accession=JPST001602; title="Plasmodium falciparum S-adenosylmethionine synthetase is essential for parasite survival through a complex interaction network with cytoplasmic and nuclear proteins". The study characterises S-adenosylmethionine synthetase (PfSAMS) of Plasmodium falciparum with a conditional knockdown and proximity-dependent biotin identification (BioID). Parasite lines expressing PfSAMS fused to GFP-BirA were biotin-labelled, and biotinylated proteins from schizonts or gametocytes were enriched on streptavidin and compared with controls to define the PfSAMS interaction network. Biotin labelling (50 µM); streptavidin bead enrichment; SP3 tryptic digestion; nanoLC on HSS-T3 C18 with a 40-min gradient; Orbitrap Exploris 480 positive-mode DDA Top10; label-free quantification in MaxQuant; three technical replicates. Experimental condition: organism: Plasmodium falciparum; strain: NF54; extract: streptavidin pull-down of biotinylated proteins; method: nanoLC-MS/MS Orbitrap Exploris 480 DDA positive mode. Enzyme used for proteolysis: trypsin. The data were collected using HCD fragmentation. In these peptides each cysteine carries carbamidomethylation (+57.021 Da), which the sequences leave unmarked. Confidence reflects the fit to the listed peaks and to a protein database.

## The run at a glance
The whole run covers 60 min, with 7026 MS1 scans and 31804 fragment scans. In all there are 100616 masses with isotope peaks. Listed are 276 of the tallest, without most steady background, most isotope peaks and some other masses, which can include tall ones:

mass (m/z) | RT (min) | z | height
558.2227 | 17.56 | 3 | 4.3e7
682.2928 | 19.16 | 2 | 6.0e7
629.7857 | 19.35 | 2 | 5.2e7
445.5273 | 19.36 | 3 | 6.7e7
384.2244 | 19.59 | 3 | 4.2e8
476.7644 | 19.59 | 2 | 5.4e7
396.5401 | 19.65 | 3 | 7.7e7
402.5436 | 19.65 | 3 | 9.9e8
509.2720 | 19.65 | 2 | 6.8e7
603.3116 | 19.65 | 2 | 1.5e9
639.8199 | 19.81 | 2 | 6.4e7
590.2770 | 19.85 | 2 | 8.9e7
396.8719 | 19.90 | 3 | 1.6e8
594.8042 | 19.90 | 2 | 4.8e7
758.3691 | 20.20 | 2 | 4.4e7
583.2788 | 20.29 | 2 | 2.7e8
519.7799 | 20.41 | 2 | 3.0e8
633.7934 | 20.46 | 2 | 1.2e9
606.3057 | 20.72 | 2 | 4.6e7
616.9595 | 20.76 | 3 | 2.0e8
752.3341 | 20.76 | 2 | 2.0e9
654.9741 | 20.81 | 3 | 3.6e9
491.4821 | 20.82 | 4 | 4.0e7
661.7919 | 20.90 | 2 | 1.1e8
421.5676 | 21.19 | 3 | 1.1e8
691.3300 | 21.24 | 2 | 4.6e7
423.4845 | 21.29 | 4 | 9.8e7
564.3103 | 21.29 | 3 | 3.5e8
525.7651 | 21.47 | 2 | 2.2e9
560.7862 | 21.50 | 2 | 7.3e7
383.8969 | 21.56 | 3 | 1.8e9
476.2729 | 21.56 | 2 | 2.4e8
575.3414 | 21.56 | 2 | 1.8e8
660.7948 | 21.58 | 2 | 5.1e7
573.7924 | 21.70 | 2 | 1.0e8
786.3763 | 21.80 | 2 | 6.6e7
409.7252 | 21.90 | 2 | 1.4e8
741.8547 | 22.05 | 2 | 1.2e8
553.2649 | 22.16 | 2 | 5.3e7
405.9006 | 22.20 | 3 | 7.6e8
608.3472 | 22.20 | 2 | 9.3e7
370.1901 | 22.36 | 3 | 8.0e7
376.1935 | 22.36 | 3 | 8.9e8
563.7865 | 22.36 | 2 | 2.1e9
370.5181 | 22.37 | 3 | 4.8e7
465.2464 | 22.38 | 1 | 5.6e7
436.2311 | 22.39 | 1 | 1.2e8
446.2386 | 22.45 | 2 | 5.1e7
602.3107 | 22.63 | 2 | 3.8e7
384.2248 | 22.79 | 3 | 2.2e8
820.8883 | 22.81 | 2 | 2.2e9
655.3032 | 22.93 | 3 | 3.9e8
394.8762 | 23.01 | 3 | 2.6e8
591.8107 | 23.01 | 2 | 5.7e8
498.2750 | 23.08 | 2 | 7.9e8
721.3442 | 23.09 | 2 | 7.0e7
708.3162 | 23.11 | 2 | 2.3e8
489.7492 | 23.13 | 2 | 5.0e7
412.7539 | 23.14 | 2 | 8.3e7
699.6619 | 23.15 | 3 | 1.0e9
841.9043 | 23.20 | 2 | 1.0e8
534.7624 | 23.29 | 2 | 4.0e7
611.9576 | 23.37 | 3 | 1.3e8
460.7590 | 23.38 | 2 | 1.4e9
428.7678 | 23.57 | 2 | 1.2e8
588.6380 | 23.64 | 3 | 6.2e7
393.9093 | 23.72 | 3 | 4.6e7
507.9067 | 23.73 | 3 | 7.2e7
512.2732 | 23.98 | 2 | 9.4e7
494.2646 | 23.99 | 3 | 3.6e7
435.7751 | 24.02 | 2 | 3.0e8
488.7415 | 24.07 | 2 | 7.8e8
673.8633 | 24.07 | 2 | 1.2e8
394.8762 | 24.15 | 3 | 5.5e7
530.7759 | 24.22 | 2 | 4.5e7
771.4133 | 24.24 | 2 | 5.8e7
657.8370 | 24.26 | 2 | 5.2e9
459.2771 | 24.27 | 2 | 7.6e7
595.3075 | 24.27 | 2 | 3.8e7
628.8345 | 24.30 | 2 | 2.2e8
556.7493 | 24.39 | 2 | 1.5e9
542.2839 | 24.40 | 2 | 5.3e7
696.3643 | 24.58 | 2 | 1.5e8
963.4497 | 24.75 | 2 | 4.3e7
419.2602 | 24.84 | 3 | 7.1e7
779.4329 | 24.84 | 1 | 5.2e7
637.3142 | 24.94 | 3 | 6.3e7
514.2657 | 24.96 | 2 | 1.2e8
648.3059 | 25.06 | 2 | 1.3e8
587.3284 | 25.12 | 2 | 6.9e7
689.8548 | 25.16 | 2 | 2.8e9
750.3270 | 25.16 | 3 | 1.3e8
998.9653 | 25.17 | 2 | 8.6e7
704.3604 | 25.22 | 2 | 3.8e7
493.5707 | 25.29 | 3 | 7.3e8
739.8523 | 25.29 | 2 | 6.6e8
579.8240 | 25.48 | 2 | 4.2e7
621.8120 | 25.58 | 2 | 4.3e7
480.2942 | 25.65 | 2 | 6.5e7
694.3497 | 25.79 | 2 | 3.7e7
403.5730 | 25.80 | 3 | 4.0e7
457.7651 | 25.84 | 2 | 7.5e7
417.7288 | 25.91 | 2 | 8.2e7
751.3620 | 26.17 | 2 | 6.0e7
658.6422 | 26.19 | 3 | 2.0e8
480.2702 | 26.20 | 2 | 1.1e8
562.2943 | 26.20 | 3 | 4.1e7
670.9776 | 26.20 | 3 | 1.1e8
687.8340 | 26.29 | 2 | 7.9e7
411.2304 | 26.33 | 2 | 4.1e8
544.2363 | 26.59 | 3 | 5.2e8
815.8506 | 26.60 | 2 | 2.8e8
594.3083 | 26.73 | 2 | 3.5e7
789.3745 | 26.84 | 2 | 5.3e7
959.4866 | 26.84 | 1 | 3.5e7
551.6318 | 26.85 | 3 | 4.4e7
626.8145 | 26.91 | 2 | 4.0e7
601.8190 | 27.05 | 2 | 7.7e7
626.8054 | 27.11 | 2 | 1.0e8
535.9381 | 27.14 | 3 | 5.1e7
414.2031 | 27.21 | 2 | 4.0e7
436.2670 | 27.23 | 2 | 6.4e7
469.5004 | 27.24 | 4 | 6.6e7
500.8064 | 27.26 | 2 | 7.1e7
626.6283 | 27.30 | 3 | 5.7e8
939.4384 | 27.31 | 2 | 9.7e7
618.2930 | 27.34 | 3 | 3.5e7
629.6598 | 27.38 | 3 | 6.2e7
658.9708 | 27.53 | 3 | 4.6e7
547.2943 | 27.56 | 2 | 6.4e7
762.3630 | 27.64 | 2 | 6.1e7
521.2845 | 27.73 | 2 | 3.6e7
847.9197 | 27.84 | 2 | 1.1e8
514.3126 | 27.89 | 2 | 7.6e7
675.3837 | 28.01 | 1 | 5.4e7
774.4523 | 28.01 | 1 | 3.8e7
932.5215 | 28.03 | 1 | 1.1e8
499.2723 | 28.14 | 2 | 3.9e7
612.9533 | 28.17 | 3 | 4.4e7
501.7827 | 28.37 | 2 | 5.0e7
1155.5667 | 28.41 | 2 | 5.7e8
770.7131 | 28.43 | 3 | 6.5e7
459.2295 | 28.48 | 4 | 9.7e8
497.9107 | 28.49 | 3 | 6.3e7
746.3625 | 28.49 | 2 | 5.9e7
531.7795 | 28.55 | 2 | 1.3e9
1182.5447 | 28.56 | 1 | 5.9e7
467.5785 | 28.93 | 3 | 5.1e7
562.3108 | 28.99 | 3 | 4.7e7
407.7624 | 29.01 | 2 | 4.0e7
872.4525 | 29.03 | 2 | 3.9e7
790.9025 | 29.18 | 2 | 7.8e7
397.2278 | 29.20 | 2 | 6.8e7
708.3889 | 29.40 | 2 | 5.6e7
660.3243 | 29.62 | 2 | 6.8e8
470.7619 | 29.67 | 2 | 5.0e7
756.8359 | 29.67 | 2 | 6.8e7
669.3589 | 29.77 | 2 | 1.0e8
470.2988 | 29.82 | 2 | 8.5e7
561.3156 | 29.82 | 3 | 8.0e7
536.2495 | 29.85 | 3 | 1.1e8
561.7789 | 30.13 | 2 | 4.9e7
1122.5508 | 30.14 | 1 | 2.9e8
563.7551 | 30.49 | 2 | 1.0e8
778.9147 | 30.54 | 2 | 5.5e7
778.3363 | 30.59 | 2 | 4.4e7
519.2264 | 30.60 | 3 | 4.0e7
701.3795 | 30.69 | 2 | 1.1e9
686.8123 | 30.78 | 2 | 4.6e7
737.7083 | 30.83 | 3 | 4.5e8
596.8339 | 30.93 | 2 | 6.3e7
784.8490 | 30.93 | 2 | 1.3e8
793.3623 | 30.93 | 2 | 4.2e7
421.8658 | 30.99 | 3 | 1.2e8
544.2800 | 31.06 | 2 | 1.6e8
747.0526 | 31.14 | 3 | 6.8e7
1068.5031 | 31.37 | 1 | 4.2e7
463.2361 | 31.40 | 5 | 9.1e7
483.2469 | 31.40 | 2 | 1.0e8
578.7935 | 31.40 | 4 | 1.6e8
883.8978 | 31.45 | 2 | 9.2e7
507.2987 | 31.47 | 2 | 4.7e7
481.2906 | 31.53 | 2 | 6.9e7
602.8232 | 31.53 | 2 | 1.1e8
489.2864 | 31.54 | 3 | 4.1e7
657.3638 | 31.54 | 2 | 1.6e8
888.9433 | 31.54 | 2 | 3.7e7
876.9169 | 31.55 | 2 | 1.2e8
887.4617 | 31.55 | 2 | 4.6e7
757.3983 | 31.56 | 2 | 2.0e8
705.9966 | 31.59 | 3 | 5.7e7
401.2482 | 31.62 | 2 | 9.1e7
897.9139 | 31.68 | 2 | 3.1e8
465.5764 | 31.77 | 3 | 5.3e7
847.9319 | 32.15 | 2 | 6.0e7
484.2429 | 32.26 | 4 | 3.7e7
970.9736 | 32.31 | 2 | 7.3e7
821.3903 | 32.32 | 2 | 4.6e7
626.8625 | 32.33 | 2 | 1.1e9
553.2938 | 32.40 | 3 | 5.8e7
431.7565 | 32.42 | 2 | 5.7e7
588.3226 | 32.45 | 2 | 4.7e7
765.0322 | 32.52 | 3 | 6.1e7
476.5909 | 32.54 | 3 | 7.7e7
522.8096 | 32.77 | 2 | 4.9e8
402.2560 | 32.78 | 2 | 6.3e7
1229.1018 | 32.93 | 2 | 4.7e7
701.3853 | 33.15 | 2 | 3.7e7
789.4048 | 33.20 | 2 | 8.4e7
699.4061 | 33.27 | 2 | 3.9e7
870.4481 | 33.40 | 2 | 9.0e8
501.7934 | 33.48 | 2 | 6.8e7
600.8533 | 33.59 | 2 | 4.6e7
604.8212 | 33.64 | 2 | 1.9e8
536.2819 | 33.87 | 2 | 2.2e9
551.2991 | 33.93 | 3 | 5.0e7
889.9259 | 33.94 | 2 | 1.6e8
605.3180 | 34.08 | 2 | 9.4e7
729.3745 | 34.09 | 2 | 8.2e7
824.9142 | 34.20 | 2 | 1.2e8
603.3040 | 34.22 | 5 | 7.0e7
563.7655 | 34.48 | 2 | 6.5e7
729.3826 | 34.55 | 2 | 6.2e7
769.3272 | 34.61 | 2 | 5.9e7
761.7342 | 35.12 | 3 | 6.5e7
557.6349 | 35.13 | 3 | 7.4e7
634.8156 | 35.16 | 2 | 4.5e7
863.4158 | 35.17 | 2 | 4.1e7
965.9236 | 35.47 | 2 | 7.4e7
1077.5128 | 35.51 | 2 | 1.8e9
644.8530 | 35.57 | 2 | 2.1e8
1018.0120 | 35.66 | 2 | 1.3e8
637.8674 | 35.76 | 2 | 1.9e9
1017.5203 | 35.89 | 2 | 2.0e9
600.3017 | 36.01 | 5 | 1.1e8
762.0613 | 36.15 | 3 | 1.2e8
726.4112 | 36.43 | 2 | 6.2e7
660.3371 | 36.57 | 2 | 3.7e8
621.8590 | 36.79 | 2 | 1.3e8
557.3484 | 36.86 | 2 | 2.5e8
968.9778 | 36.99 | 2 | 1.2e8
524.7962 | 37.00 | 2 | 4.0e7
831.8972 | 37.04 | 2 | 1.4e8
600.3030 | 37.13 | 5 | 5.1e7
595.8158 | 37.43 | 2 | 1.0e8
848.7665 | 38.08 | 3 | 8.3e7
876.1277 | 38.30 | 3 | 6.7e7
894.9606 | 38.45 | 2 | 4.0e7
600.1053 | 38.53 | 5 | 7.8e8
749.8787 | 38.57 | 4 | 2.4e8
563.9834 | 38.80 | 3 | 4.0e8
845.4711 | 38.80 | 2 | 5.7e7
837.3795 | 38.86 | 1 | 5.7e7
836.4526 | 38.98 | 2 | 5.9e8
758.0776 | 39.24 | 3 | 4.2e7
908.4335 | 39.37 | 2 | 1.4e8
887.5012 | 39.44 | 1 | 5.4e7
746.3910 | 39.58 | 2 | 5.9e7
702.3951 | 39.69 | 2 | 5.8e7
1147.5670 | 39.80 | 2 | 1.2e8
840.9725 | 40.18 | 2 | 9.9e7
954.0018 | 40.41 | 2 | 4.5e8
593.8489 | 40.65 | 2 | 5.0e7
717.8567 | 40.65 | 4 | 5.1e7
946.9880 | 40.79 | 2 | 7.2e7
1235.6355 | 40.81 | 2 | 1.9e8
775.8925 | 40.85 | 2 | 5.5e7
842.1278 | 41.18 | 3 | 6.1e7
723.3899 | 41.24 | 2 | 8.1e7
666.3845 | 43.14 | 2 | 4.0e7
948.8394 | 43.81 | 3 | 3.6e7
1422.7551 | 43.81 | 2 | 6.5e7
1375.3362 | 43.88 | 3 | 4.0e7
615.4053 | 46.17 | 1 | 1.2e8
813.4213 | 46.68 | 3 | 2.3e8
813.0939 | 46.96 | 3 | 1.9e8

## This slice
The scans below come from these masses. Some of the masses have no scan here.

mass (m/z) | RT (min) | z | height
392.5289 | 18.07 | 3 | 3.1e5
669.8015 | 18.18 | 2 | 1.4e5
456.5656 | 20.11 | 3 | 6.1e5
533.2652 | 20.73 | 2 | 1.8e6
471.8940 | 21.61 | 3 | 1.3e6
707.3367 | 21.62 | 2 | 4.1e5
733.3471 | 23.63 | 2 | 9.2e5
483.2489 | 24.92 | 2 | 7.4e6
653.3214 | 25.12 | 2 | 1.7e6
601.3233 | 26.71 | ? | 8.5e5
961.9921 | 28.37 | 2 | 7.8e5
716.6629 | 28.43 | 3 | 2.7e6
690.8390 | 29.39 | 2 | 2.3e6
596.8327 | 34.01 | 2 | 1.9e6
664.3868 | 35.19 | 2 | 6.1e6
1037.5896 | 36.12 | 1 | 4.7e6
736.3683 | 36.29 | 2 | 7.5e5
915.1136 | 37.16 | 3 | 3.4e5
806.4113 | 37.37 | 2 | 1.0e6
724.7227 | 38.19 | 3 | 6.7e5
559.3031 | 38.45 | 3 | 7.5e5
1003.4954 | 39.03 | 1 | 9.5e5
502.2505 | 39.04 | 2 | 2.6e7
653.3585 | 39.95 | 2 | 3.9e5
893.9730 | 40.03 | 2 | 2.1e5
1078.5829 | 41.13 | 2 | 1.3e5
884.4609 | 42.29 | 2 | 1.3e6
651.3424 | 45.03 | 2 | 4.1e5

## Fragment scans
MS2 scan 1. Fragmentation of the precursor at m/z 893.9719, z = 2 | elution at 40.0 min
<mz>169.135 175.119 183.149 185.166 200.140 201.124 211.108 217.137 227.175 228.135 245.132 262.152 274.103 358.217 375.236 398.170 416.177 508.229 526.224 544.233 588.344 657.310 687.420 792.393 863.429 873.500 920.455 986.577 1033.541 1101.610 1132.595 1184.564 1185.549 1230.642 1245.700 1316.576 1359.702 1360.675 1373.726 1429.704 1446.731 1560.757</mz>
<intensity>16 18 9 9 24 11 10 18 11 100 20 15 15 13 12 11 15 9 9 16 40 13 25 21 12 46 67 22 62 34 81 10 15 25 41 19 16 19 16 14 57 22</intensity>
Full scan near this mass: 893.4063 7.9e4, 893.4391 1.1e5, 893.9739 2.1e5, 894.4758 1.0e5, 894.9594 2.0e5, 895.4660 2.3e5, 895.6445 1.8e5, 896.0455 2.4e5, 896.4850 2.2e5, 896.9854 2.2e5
Possible peptides: {"INISEEDLWVNVISR": "almost certain"}
Fragment ions: y1 = 175.119 | y2 = 262.152 | y3 = 375.236 | y5 = 588.344 | y6 = 687.420 | y7 = 873.500 | y8 = 986.577 | y9 = 1101.610 | y10 = 1230.642 | y11 = 1359.702 | y12 = 1446.731 | b2 = 228.135 | y12-NH3 = 1429.704 | b2-NH3 = 211.108 | a2 = 200.140 | int. IS = 201.124

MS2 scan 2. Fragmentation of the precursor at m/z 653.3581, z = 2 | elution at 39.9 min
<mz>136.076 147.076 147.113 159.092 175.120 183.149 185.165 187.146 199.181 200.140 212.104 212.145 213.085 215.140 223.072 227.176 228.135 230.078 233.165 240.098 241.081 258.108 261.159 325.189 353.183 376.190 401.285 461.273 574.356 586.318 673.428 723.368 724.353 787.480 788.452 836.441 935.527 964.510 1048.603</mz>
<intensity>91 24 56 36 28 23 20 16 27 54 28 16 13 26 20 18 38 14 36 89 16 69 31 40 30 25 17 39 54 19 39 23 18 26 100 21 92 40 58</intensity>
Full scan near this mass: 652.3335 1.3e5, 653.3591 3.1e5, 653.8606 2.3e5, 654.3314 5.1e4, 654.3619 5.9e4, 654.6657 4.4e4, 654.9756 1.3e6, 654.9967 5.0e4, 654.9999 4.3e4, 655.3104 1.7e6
Possible peptides: {"EQLFDVLNSLK": "almost certain"}
Fragment ions: y1 = 147.113 | y4 = 461.273 | y5 = 574.356 | y6 = 673.428 | y7 = 788.452 | y8 = 935.527 | y9 = 1048.603 | b2 = 258.108 | b2-H2O = 240.098 | b2-NH3 = 241.081 | b3-H2O = 353.183 | int. LN-CO = 200.140 | int. LN = 228.135 | int. LF-CO = 233.165 | int. LF = 261.159 | int. LFD = 376.190

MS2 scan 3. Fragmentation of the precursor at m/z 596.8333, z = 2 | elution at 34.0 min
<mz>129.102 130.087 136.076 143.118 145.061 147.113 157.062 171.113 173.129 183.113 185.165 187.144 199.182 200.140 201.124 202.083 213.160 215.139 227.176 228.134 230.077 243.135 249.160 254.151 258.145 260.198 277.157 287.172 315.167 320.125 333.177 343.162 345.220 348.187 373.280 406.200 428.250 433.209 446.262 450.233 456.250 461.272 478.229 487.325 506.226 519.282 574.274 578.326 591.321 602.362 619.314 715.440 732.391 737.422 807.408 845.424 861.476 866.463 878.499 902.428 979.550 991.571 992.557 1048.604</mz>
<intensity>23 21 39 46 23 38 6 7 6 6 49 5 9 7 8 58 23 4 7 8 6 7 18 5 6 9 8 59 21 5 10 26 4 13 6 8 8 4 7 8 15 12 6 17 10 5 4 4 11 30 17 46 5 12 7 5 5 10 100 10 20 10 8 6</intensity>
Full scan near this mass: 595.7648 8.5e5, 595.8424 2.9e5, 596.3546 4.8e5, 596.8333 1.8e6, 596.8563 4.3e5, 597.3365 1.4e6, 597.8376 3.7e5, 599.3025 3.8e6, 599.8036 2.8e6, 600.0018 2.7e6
Possible peptides: {"SGGIYLDNLIK": "almost certain"}
Fragment ions: y1 = 147.113 | y2 = 260.198 | y3 = 373.280 | y4 = 487.325 | y6 = 715.440 | y7 = 878.499 | y9 = 1048.604 | b2 = 145.061 | b3 = 202.083 | b4 = 315.167 | b5 = 478.229 | b6 = 591.321 | y1-H2O = 129.102 | y1-NH3 = 130.087 | y7-NH3 = 861.476 | a4 = 287.172 | a5 = 450.233 | int. GI-CO = 143.118 | int. GI = 171.113 | int. LI-CO = 199.182 | int. NL-CO = 200.140 | int. LI = 227.176 | int. NL = 228.134 | int. DN = 230.077 | int. IY-CO = 249.160 | int. IY = 277.157 | int. LDN = 343.162 | int. YLDN = 506.226 | immonium Y = 136.076

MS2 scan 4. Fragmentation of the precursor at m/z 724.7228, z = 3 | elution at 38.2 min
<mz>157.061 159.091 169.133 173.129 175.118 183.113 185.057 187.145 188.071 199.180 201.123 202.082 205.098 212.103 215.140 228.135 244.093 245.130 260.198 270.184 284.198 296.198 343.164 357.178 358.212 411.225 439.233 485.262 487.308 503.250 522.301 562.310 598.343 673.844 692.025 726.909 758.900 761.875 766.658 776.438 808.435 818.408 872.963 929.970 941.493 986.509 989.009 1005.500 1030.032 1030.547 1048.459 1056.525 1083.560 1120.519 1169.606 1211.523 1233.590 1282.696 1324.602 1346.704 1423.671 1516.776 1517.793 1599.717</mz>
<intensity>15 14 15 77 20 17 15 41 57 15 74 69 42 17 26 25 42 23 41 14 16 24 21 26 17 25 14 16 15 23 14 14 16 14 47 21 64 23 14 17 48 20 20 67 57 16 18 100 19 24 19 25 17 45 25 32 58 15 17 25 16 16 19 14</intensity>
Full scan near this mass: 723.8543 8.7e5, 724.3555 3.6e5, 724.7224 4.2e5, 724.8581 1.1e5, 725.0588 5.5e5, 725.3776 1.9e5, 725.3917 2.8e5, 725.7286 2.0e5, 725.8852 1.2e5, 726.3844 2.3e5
Possible peptides: {"LSINEVGLLIDPM[Oxidation]KDEELK": "almost certain"}
Fragment ions: y2 = 260.198 | y8 = 1005.500 | y8(2+) = 503.250 | y9 = 1120.519 | y10 = 1233.590 | y11 = 1346.704 | y11(2+) = 673.844 | y13 = 1516.776 | y13(2+) = 758.900 | y14(2+) = 808.435 | y15(2+) = 872.963 | y16(2+) = 929.970 | y17(2+) = 986.509 | y18(2+) = 1030.032 | b2 = 201.123 | y8-CH4SO = 941.493 | y9-CH4SO = 1056.525 | y10-CH4SO = 1169.606 | y11-CH4SO = 1282.696 | y14-CH4SO(2+) = 776.438 | b2-H2O = 183.113 | b3-H2O = 296.198 | b4-NH3 = 411.225 | a2 = 173.129 | int. IN = 228.135 | int. NE = 244.093 | int. GLL = 284.198 | int. NEV = 343.164 | int. INE = 357.178
Probable co-eluting peptide: VPGGNILVVLYDEEKEQDR/3 at m/z 725.05, with y1 = 175.118 | y8 = 1048.459 | y9 = 1211.523 | y10 = 1324.602 | y11 = 1423.671

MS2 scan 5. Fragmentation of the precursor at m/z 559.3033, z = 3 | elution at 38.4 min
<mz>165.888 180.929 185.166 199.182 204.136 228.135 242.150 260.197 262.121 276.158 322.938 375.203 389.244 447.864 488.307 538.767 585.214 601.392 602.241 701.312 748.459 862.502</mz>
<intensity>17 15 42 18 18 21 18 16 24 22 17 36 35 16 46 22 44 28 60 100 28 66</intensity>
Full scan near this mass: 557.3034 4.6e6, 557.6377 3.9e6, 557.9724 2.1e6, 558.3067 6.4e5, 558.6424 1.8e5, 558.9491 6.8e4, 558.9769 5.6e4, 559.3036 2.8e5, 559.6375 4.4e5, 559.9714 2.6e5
Possible peptides: {"KDDENVLNFLVLEK": "almost certain"}
Fragment ions: y2 = 276.158 | y3 = 389.244 | y4 = 488.307 | y5 = 601.392 | y6 = 748.459 | y7 = 862.502 | b5 = 602.241 | b6 = 701.312 | b5-NH3 = 585.214 | int. LN = 228.135 | int. NF = 262.121 | int. LNF = 375.203

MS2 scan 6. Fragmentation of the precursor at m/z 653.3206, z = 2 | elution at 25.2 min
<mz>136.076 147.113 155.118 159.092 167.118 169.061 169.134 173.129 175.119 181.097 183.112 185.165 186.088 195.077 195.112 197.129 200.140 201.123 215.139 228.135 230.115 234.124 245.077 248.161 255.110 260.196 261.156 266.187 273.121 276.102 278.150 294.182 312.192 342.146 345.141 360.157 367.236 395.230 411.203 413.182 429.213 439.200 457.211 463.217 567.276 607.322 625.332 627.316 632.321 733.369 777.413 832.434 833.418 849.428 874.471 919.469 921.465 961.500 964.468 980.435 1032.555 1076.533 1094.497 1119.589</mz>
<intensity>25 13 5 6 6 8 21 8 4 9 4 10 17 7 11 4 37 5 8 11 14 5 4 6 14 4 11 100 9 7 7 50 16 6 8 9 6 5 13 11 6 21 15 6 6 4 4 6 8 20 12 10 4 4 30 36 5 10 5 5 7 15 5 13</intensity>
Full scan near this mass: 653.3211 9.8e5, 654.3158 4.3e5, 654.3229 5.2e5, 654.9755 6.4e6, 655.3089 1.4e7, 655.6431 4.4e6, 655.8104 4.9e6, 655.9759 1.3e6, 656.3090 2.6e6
Possible peptides: {"TQDSPPLGFDTK": "highly likely"}
Fragment ions: y1 = 147.113 | y2 = 248.161 | y5 = 567.276 | y7 = 777.413 | y8 = 874.471 | y9 = 961.500 | y10 = 1076.533 | b2 = 230.115 | b3 = 345.141

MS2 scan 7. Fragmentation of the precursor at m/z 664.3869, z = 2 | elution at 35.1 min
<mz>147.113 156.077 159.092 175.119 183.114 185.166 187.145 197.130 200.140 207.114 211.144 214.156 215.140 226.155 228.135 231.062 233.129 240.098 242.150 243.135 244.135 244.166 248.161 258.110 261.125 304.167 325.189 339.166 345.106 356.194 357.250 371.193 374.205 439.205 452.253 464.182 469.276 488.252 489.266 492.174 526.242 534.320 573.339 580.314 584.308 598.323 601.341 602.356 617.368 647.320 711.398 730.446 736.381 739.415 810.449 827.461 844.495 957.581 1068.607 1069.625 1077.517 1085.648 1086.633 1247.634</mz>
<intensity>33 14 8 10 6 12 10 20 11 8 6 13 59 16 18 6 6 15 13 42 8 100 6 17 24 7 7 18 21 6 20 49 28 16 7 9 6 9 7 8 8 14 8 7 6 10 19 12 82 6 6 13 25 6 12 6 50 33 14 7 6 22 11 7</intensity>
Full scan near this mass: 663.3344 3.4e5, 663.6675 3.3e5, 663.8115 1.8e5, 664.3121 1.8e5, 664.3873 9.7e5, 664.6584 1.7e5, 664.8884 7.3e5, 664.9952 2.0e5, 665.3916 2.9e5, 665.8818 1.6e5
Possible peptides: {"IEQINLPYLPK": "almost certain"}
Fragment ions: y1 = 147.113 | y2 = 244.166 | y3 = 357.250 | y5 = 617.368 | y6 = 730.446 | y7 = 844.495 | y8 = 957.581 | y9 = 1085.648 | b2 = 243.135 | b3 = 371.193 | b5 = 598.323 | b6 = 711.398 | y2-H2O = 226.155 | y7-NH3 = 827.461 | y9-NH3 = 1068.607 | b5-H2O = 580.314 | a2 = 215.140 | int. IN-CO = 200.140 | int. LP = 211.144 | int. QI-CO = 214.156 | int. IN = 228.135 | int. PY-CO = 233.129 | int. EQ-H2O = 240.098 | int. QI = 242.150 | int. EQ = 258.110 | int. PY = 261.125 | int. NLP = 325.189 | int. QIN = 356.194 | int. QINL = 469.276 | int. NLPY = 488.252

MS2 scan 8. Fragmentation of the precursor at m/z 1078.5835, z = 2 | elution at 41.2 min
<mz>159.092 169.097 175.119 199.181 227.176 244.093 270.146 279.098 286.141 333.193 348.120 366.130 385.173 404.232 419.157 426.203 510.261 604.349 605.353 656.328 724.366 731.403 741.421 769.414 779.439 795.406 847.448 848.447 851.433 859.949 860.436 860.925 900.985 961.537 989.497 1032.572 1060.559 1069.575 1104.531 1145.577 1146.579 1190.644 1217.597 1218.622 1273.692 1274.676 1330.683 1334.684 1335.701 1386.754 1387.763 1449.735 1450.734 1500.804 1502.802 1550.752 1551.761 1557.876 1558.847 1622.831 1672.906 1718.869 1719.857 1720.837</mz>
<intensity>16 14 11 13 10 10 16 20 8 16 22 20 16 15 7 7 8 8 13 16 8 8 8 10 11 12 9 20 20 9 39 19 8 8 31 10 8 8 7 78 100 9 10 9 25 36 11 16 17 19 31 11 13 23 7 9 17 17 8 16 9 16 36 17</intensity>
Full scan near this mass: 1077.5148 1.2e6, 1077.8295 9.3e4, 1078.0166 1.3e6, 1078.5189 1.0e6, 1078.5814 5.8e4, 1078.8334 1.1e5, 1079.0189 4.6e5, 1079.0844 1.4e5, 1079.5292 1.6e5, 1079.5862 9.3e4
Relative to scan 4, this peptide measures about 15.99 Da lighter. Moved by the same mass: scan 4's y8 to 989.497, y9 to 1104.531, y10 to 1217.597, y11 to 1330.683, y13 to 1500.804.
Possible peptides: {"LSINEVGLLIDPMKDEELK": "highly likely"}
Fragment ions: y8 = 989.497 | y9 = 1104.531 | y10 = 1217.597 | y11 = 1330.683 | y13 = 1500.804 | precursor-H2O(2+) = 1069.575
Probable co-eluting peptide: YDSAPATDGSGTALGWTVAWK/2 at m/z 1077.51, with b2 = 279.098 | y2 = 333.193 | b3 = 366.130 | y3 = 404.232 | y5 = 604.349 | y7 = 847.448

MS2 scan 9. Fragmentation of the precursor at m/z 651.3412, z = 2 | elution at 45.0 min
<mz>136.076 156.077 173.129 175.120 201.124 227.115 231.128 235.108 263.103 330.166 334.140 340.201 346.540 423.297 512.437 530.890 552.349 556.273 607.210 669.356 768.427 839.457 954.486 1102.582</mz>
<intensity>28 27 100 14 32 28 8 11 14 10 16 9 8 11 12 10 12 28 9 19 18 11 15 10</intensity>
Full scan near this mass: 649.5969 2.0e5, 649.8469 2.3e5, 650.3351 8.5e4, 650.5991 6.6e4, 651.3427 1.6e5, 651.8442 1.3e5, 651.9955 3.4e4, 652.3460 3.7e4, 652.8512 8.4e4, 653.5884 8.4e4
Possible peptides: {"SLFDAVISEIAH": "almost certain"}
Fragment ions: y1 = 156.077 | y2 = 227.115 | y3 = 340.201 | y5 = 556.273 | y6 = 669.356 | y7 = 768.427 | y8 = 839.457 | y9 = 954.486 | b2 = 201.124 | a2 = 173.129 | int. FD-CO = 235.108 | int. FD = 263.103 | int. ISE = 330.166 | int. FDA = 334.140

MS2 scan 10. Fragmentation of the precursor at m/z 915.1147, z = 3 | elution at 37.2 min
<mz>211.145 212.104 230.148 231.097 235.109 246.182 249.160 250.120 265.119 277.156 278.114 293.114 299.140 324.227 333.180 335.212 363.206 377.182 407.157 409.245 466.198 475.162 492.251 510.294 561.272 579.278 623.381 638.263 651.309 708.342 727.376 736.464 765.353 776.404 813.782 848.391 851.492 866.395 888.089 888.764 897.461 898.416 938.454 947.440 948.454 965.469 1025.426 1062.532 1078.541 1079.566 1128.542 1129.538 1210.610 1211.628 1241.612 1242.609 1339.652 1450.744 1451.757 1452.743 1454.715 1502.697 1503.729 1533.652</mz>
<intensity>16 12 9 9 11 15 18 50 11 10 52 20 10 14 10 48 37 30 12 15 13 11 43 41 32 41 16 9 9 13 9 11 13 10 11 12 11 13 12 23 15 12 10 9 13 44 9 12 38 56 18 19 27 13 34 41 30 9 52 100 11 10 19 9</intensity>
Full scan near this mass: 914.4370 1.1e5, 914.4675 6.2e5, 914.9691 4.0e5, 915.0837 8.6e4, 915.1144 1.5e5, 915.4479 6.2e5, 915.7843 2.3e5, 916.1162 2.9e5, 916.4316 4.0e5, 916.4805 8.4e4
Possible peptides: {"TKEEYNTVLYYEMNNDIITYVK": "almost certain"}
Fragment ions: y2 = 246.182 | y3 = 409.245 | y4 = 510.294 | y5 = 623.381 | y6 = 736.464 | y7 = 851.492 | y9 = 1079.566 | y10 = 1210.610 | y11 = 1339.652 | y12 = 1502.697 | y18(2+) = 1128.542 | b2 = 230.148 | b5 = 651.309 | b6 = 765.353 | b7 = 866.395 | b8 = 965.469 | b9 = 1078.541 | b10 = 1241.612 | y9-NH3 = 1062.532 | b7-H2O = 848.391 | b8-H2O = 947.440 | int. EYN = 407.157 | int. MNND = 475.162 | b10 13C = 1242.609

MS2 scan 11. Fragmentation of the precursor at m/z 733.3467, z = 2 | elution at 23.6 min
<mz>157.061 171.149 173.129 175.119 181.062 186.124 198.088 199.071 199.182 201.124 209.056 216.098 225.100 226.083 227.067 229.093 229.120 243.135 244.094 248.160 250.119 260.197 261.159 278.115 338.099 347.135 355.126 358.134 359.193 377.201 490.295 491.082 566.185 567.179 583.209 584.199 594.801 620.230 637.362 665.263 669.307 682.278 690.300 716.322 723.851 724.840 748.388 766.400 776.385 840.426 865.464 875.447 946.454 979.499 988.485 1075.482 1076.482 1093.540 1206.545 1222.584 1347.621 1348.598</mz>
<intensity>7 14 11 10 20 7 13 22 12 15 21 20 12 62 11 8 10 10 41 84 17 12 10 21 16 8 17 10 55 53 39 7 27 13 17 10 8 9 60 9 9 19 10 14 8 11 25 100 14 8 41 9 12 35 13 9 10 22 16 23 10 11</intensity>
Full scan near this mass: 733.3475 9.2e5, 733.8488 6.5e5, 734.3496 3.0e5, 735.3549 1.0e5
Possible peptides: {"ENENNVEFIETK": "almost certain"}
Fragment ions: y2 = 248.160 | y3 = 377.201 | y4 = 490.295 | y5 = 637.362 | y6 = 766.400 | y7 = 865.464 | y8 = 979.499 | y9 = 1093.540 | y10 = 1222.584 | b2 = 244.094 | y3-H2O = 359.193 | y6-H2O = 748.388 | b2-H2O = 226.083 | b2-NH3 = 227.067 | b3-H2O = 355.126 | b5-H2O = 583.209 | b5-NH3 = 584.199 | b6-H2O = 682.278 | a2 = 216.098 | precursor-NH3(2+) = 724.840 | int. VE-CO = 201.124 | int. NN = 229.093 | int. VE = 229.120 | int. IE = 243.135 | int. FI = 261.159 | int. NEN = 358.134

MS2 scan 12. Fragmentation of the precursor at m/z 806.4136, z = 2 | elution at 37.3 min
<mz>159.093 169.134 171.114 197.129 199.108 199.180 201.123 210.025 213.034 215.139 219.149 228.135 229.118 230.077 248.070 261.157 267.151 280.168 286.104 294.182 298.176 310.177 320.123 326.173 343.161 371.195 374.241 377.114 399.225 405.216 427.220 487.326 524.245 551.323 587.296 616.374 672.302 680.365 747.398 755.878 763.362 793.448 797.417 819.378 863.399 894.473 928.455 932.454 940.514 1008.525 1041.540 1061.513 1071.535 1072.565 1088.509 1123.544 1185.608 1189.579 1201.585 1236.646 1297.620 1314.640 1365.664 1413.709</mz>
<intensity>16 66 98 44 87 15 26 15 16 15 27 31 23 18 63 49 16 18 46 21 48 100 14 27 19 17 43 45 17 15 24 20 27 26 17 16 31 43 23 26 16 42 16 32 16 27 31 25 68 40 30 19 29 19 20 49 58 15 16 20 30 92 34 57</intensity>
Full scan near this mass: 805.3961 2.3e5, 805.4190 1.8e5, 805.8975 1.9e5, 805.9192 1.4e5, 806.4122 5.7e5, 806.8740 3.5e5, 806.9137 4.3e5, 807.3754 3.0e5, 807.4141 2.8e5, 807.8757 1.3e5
Possible peptides: {"TPVENMFLEQIYK": "almost certain"}
Fragment ions: y2 = 310.177 | y4 = 551.323 | y5 = 680.365 | y6 = 793.448 | y7 = 940.514 | y9 = 1185.608 | y10 = 1314.640 | y11 = 1413.709 | y12(2+) = 755.878 | b2 = 199.108 | b3 = 298.176 | b4 = 427.220 | b6 = 672.302 | b7 = 819.378 | b8 = 932.454 | b9 = 1061.513 | y10-NH3 = 1297.620 | b3-H2O = 280.168 | b5-NH3 = 524.245 | a2 = 171.114 | a4 = 399.225 | precursor-H2O(2+) = 797.417 | int. PV-CO = 169.134 | int. PV = 197.129 | int. VE-CO = 201.123 | int. VE = 229.118 | int. PVE = 326.173 | int. VEN = 343.161 | int. LEQ = 371.195 | int. QIY = 405.216
Probable co-eluting peptide: SCEIDNFMEIINK/2 at m/z 806.87, with b2 = 248.070 | y2 = 261.157 | y3 = 374.241 | b3 = 377.114 | y4 = 487.326 | y7 = 894.473 | y8 = 1008.525 | y9 = 1123.544

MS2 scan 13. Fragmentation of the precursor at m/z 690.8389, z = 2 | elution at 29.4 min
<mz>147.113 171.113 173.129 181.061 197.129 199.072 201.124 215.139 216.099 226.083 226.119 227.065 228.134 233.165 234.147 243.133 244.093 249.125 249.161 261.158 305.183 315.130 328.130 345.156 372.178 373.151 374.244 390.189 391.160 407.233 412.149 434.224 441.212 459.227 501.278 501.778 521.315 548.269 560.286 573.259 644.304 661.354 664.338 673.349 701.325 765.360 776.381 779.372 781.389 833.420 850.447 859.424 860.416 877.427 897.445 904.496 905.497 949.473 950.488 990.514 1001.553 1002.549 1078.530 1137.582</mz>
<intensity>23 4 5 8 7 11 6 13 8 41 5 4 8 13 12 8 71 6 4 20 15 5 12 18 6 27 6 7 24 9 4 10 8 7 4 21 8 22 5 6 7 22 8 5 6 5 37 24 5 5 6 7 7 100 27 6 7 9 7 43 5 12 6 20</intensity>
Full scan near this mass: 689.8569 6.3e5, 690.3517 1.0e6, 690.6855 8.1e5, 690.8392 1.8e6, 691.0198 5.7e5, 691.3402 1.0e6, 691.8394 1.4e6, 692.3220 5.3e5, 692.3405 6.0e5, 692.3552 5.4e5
Possible peptides: {"ENFLTDINEASK": "almost certain"}
Fragment ions: y1 = 147.113 | y2 = 234.147 | y3 = 305.183 | y4 = 434.224 | y5 = 548.269 | y6 = 661.354 | y7 = 776.381 | y8 = 877.427 | y9 = 990.514 | y10 = 1137.582 | b2 = 244.093 | b3 = 391.160 | y8-H2O = 859.424 | y10-H2O(2+) = 560.286 | b2-H2O = 226.083 | b2-NH3 = 227.065 | b3-H2O = 373.151 | a2 = 216.099 | int. LT-H2O = 197.129 | int. LT = 215.139 | int. IN = 228.134 | int. NEA = 315.130

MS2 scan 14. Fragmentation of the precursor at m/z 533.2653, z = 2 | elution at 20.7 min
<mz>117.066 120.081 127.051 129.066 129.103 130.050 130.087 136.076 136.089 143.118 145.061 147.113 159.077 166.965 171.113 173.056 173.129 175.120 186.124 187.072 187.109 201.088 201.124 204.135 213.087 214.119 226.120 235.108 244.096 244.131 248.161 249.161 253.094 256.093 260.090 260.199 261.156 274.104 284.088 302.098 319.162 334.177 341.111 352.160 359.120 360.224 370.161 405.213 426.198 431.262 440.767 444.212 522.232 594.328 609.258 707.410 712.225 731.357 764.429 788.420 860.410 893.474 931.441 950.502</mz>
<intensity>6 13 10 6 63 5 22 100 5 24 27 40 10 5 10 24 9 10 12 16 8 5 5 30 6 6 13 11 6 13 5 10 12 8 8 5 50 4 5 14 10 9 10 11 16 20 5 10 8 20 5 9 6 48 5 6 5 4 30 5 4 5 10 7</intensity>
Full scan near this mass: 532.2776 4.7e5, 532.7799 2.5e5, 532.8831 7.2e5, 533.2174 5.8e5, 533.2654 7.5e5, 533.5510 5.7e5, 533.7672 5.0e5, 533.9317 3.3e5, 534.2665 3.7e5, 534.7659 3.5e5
Possible peptides: {"N[Deamidated]GEGIYAVNK": "almost certain"}
Fragment ions: y1 = 147.113 | y2 = 261.156 | y3 = 360.224 | y4 = 431.262 | y5 = 594.328 | y6 = 707.410 | y7 = 764.429 | y8 = 893.474 | y9 = 950.502 | b2 = 173.056 | b3 = 302.098 | b4 = 359.120 | y1-H2O = 129.103 | y1-NH3 = 130.087 | y2-NH3 = 244.131 | b3-H2O = 284.088 | b4-H2O = 341.111 | a2 = 145.061 | a3 = 274.104 | int. GI-CO = 143.118 | int. GE-CO = 159.077 | int. GI = 171.113 | int. VN-CO = 186.124 | int. GE = 187.072 | int. VN = 214.119 | int. YA = 235.108 | int. GIY = 334.177 | int. GIYA = 405.213 | immonium Y = 136.076

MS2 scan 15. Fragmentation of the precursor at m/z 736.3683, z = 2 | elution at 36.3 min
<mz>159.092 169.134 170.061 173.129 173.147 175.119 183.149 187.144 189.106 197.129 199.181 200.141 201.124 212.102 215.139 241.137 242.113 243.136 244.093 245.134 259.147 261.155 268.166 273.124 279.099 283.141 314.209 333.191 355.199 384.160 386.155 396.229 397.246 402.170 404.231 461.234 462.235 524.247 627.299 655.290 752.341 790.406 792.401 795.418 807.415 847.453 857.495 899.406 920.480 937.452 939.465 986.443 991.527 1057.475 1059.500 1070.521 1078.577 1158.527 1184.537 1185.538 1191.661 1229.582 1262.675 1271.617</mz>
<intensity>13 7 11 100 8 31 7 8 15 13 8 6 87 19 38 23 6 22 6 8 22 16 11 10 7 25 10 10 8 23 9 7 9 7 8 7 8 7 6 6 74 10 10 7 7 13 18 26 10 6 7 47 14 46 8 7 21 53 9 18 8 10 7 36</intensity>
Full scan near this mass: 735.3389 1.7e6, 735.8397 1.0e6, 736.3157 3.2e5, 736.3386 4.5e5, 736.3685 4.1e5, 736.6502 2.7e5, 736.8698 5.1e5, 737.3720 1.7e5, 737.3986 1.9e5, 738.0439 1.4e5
Possible peptides: {"TVLTASFPMSFDR": "almost certain"}
Fragment ions: y1 = 175.119 | y4 = 524.247 | y5 = 655.290 | y6 = 752.341 | y7 = 899.406 | y8 = 986.443 | y9 = 1057.475 | y10 = 1158.527 | y11 = 1271.617 | b2 = 201.124 | b3 = 314.209 | y2-NH3 = 273.124 | y11-H2O(2+) = 627.299 | b4-H2O = 397.246 | a2 = 173.129 | int. LT-CO = 187.144 | int. LT-H2O = 197.129 | int. LT = 215.139

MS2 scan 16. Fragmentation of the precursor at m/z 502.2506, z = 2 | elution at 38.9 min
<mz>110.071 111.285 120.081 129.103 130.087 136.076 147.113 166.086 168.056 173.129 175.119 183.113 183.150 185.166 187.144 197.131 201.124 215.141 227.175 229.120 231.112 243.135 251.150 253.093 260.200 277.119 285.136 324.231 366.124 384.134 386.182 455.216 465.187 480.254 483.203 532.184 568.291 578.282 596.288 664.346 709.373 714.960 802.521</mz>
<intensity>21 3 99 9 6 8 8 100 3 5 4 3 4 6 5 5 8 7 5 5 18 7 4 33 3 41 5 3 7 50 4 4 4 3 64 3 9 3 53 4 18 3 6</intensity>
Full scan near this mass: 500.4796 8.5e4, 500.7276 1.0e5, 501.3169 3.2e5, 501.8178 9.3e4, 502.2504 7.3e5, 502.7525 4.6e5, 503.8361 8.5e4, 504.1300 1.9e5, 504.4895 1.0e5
Possible peptides: {"DHMVLLEF": "almost certain"}
Fragment ions: y1 = 166.086 | b2 = 253.093 | b3 = 384.134 | b4 = 483.203 | b5 = 596.288 | b6 = 709.373 | y2-H2O = 277.119 | b3-H2O = 366.124 | b4-H2O = 465.187 | b5-H2O = 578.282 | a5 = 568.291 | int. LE-CO = 215.141 | int. LL = 227.175 | int. LE = 243.135 | immonium H = 110.071 | immonium F = 120.081

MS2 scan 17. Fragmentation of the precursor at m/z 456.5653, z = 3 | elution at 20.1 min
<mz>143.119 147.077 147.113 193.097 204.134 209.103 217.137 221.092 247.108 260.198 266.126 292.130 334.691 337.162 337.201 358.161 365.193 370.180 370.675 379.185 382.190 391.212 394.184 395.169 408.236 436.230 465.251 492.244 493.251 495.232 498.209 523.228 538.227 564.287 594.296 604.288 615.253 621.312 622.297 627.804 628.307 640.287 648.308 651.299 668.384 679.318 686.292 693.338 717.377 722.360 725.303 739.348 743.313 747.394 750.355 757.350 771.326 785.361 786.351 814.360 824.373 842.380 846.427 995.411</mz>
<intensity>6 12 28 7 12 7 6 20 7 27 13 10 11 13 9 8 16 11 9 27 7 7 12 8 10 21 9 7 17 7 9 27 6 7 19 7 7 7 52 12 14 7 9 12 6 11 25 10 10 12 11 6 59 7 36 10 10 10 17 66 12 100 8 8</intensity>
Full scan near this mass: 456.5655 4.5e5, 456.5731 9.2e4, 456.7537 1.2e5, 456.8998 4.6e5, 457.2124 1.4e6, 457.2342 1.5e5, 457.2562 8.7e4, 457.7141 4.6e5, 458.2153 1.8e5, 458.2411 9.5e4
Possible peptides: {"LPSSHELNDDIK": "highly likely"}
Fragment ions: y1 = 147.113 | y2 = 260.198 | y5 = 604.288 | y6 = 717.377 | y7 = 846.427 | y8(2+) = 492.244 | y11(2+) = 627.804 | y11(2+) 13C = 628.307

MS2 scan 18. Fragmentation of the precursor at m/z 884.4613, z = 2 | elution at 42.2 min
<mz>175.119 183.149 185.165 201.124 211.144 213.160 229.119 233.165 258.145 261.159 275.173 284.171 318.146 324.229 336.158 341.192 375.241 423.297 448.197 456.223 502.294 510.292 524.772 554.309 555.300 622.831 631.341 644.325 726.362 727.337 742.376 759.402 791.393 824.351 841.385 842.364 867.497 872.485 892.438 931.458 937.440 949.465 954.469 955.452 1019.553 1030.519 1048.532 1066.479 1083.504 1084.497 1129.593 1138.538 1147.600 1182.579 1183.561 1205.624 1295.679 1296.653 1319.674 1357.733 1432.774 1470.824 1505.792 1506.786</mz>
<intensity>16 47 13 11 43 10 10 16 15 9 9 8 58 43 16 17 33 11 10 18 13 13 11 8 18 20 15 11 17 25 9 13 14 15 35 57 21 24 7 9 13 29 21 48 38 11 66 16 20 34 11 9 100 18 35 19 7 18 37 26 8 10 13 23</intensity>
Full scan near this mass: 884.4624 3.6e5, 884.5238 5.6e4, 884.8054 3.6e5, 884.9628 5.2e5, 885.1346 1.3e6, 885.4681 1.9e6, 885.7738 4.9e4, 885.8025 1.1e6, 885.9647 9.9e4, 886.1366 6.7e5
Possible peptides: {"STFINWFLQENIQK": "almost certain"}
Fragment ions: y2 = 275.173 | y4 = 502.294 | y5 = 631.341 | y6 = 759.402 | y7 = 872.485 | y8 = 1019.553 | y9 = 1205.624 | y10 = 1319.674 | y11 = 1432.774 | b3 = 336.158 | y2-NH3 = 258.145 | y6-NH3 = 742.376 | b3-H2O = 318.146
Probable co-eluting peptide: SKGEELFTGVVPILVELDGDVNGHK/3 at m/z 884.81, with y2 = 284.171 | y3 = 341.192 | y5 = 554.309 | b6 = 644.325 | b7 = 791.393 | y8 = 841.385 | b8 = 892.438 | b9 = 949.465 | y9 = 954.469 | b10 = 1048.532 | y10 = 1083.504 | b11 = 1147.600 | y11 = 1182.579 | b13 = 1357.733 | b14 = 1470.824 | y14 = 1505.792

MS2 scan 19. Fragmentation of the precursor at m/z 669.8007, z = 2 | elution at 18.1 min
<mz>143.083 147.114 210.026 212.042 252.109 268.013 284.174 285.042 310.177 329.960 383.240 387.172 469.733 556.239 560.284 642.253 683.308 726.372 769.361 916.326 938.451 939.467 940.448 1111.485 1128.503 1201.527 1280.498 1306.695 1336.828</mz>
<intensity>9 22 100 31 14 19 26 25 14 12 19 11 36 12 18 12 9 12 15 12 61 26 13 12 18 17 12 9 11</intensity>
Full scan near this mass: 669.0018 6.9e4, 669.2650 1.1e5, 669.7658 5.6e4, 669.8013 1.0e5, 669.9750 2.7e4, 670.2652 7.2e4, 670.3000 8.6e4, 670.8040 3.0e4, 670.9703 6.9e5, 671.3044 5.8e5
Possible peptides: {"HNFENNCIYK": "highly likely"}
Fragment ions: y1 = 147.114 | y2 = 310.177 | y9 = 1201.527 | b2 = 252.109 | b5 = 642.253 | b7 = 916.326

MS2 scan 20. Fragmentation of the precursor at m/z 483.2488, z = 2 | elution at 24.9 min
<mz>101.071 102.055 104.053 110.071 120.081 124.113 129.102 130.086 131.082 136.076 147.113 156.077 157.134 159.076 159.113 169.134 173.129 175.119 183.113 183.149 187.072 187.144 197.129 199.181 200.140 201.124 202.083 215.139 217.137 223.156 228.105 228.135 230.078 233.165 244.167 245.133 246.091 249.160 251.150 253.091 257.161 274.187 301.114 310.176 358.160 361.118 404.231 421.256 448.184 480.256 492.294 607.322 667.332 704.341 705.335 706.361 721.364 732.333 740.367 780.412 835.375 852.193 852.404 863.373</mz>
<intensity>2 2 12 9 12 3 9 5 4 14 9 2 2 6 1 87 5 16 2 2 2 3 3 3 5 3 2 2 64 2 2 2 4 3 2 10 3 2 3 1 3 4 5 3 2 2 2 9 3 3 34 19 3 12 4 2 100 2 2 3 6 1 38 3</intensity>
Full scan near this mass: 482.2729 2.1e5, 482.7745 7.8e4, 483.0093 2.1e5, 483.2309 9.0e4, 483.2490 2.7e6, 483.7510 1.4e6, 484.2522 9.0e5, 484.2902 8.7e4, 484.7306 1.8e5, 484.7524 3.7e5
Possible peptides: {"LMNDAFVR": "almost certain"}
Fragment ions: y1 = 175.119 | y2 = 274.187 | y3 = 421.256 | y4 = 492.294 | y5 = 607.322 | y6 = 721.364 | y7 = 852.404 | b2 = 245.133 | y2-NH3 = 257.161 | y3-NH3 = 404.231 | y6-NH3 = 704.341 | y7-NH3 = 835.375 | a2 = 217.137 | int. DA-CO = 159.076 | int. DA = 187.072 | int. ND-CO = 202.083 | int. ND = 230.078 | int. MN = 246.091 | int. NDA = 301.114 | int. MND = 361.118 | int. NDAF = 448.184 | immonium M = 104.053 | immonium F = 120.081

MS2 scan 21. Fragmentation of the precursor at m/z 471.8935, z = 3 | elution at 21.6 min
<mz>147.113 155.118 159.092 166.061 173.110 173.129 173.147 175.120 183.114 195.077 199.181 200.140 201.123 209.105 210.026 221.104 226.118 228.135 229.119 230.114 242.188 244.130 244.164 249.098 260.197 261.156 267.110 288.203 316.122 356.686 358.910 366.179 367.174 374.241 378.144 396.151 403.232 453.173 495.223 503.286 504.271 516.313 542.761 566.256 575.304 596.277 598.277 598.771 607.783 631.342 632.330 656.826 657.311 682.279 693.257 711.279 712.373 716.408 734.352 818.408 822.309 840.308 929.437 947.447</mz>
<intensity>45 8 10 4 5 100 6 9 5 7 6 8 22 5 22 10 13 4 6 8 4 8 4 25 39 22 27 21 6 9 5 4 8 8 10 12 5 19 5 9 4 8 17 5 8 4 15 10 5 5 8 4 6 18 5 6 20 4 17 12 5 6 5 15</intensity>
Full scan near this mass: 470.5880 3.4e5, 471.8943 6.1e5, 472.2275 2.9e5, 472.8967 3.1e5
Possible peptides: {"TVEHEWEELNK": "almost certain"}
Fragment ions: y1 = 147.113 | y2 = 261.156 | y3 = 374.241 | y4 = 503.286 | y5 = 632.330 | y6 = 818.408 | y7 = 947.447 | y8(2+) = 542.761 | b2 = 201.123 | b5 = 596.277 | y2-NH3 = 244.130 | y7-H2O = 929.437 | y9-H2O(2+) = 598.277 | y9-NH3(2+) = 598.771 | b2-H2O = 183.114 | a2 = 173.129 | int. LN-CO = 200.140 | int. LN = 228.135 | int. VE = 229.119 | int. EH-H2O = 249.098 | int. EH = 267.110 | int. VEH = 366.179 | int. EHE-H2O = 378.144 | int. EHE = 396.151 | int. VEHE = 495.223 | immonium W = 159.092

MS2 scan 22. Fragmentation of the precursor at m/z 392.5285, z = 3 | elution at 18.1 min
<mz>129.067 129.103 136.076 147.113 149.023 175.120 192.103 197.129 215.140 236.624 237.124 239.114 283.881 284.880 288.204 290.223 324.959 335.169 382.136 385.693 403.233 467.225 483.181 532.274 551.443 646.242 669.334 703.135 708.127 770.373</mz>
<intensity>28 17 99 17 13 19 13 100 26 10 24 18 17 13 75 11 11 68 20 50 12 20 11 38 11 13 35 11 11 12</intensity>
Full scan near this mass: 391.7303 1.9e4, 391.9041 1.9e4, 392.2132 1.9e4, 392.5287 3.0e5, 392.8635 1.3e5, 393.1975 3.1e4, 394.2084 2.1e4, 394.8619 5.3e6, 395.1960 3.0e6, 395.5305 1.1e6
Possible peptides: {"EIYTHEDLR": "almost certain"}
Fragment ions: y1 = 175.120 | y2 = 288.204 | y3 = 403.233 | y4 = 532.274 | y5 = 669.334 | y5(2+) = 335.169 | y6 = 770.373 | y6(2+) = 385.693 | y7(2+) = 467.225 | a2 = 215.140 | int. TH = 239.114 | int. HED = 382.136 | int. THED = 483.181 | immonium Y = 136.076

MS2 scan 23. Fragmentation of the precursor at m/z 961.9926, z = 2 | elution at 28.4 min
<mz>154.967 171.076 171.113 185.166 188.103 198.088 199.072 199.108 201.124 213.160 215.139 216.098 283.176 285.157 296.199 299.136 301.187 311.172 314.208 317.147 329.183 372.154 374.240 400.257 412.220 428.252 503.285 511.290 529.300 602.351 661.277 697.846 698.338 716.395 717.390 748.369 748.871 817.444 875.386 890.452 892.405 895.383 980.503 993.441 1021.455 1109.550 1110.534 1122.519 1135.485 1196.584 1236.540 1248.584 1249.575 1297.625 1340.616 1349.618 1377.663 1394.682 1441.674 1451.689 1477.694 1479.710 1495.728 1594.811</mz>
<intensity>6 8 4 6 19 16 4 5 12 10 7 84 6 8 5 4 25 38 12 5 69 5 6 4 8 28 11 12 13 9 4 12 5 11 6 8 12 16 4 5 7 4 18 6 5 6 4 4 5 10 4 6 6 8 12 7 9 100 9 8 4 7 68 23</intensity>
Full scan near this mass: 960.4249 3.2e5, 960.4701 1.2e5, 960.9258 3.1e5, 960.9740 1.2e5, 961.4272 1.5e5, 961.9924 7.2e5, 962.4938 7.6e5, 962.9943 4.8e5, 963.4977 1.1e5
Possible peptides: {"NTLVTPTSEYTNVENIK": "almost certain"}
Fragment ions: y3 = 374.240 | y4 = 503.285 | y5 = 602.351 | y6 = 716.395 | y7 = 817.444 | y8 = 980.503 | y9 = 1109.550 | y10 = 1196.584 | y11 = 1297.625 | y12 = 1394.682 | y12(2+) = 697.846 | y13 = 1495.728 | y13(2+) = 748.369 | y14 = 1594.811 | b2 = 216.098 | b3 = 329.183 | b4 = 428.252 | b5 = 529.300 | y12-NH3 = 1377.663 | b2-H2O = 198.088 | b2-NH3 = 199.072 | b3-H2O = 311.172 | b5-H2O = 511.290 | a2 = 188.103 | a3 = 301.187 | a4 = 400.257 | int. TP-CO = 171.113 | int. LV-CO = 185.166 | int. TP = 199.108 | int. VT = 201.124 | int. LV = 213.160 | int. TL = 215.139 | int. TLV-H2O = 296.199 | int. TLV = 314.208 | y13(2+) 13C = 748.871

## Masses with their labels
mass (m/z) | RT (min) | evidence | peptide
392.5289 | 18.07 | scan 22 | EIYTHEDLR
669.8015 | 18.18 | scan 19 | HNFENNCIYK
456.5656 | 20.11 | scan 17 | LPSSHELNDDIK
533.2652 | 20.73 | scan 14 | N[Deamidated]GEGIYAVNK
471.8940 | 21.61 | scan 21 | TVEHEWEELNK
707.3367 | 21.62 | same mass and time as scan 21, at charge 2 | TVEHEWEELNK
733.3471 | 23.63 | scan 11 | ENENNVEFIETK
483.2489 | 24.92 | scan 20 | LMNDAFVR
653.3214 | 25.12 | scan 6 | TQDSPPLGFDTK
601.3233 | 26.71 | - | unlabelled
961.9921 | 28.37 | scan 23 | NTLVTPTSEYTNVENIK
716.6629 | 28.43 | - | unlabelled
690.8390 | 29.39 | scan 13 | ENFLTDINEASK
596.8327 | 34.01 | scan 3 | SGGIYLDNLIK
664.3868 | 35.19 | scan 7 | IEQINLPYLPK
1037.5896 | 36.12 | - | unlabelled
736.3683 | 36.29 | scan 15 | TVLTASFPMSFDR
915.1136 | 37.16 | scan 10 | TKEEYNTVLYYEMNNDIITYVK
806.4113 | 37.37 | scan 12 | TPVENMFLEQIYK
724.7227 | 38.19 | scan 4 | LSINEVGLLIDPM[Oxidation]KDEELK
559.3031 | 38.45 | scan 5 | KDDENVLNFLVLEK
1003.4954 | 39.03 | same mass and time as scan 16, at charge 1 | DHMVLLEF
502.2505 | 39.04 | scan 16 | DHMVLLEF
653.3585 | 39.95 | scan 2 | EQLFDVLNSLK
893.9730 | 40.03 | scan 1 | INISEEDLWVNVISR
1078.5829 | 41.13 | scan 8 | LSINEVGLLIDPMKDEELK
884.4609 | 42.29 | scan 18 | STFINWFLQENIQK
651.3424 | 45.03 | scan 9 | SLFDAVISEIAH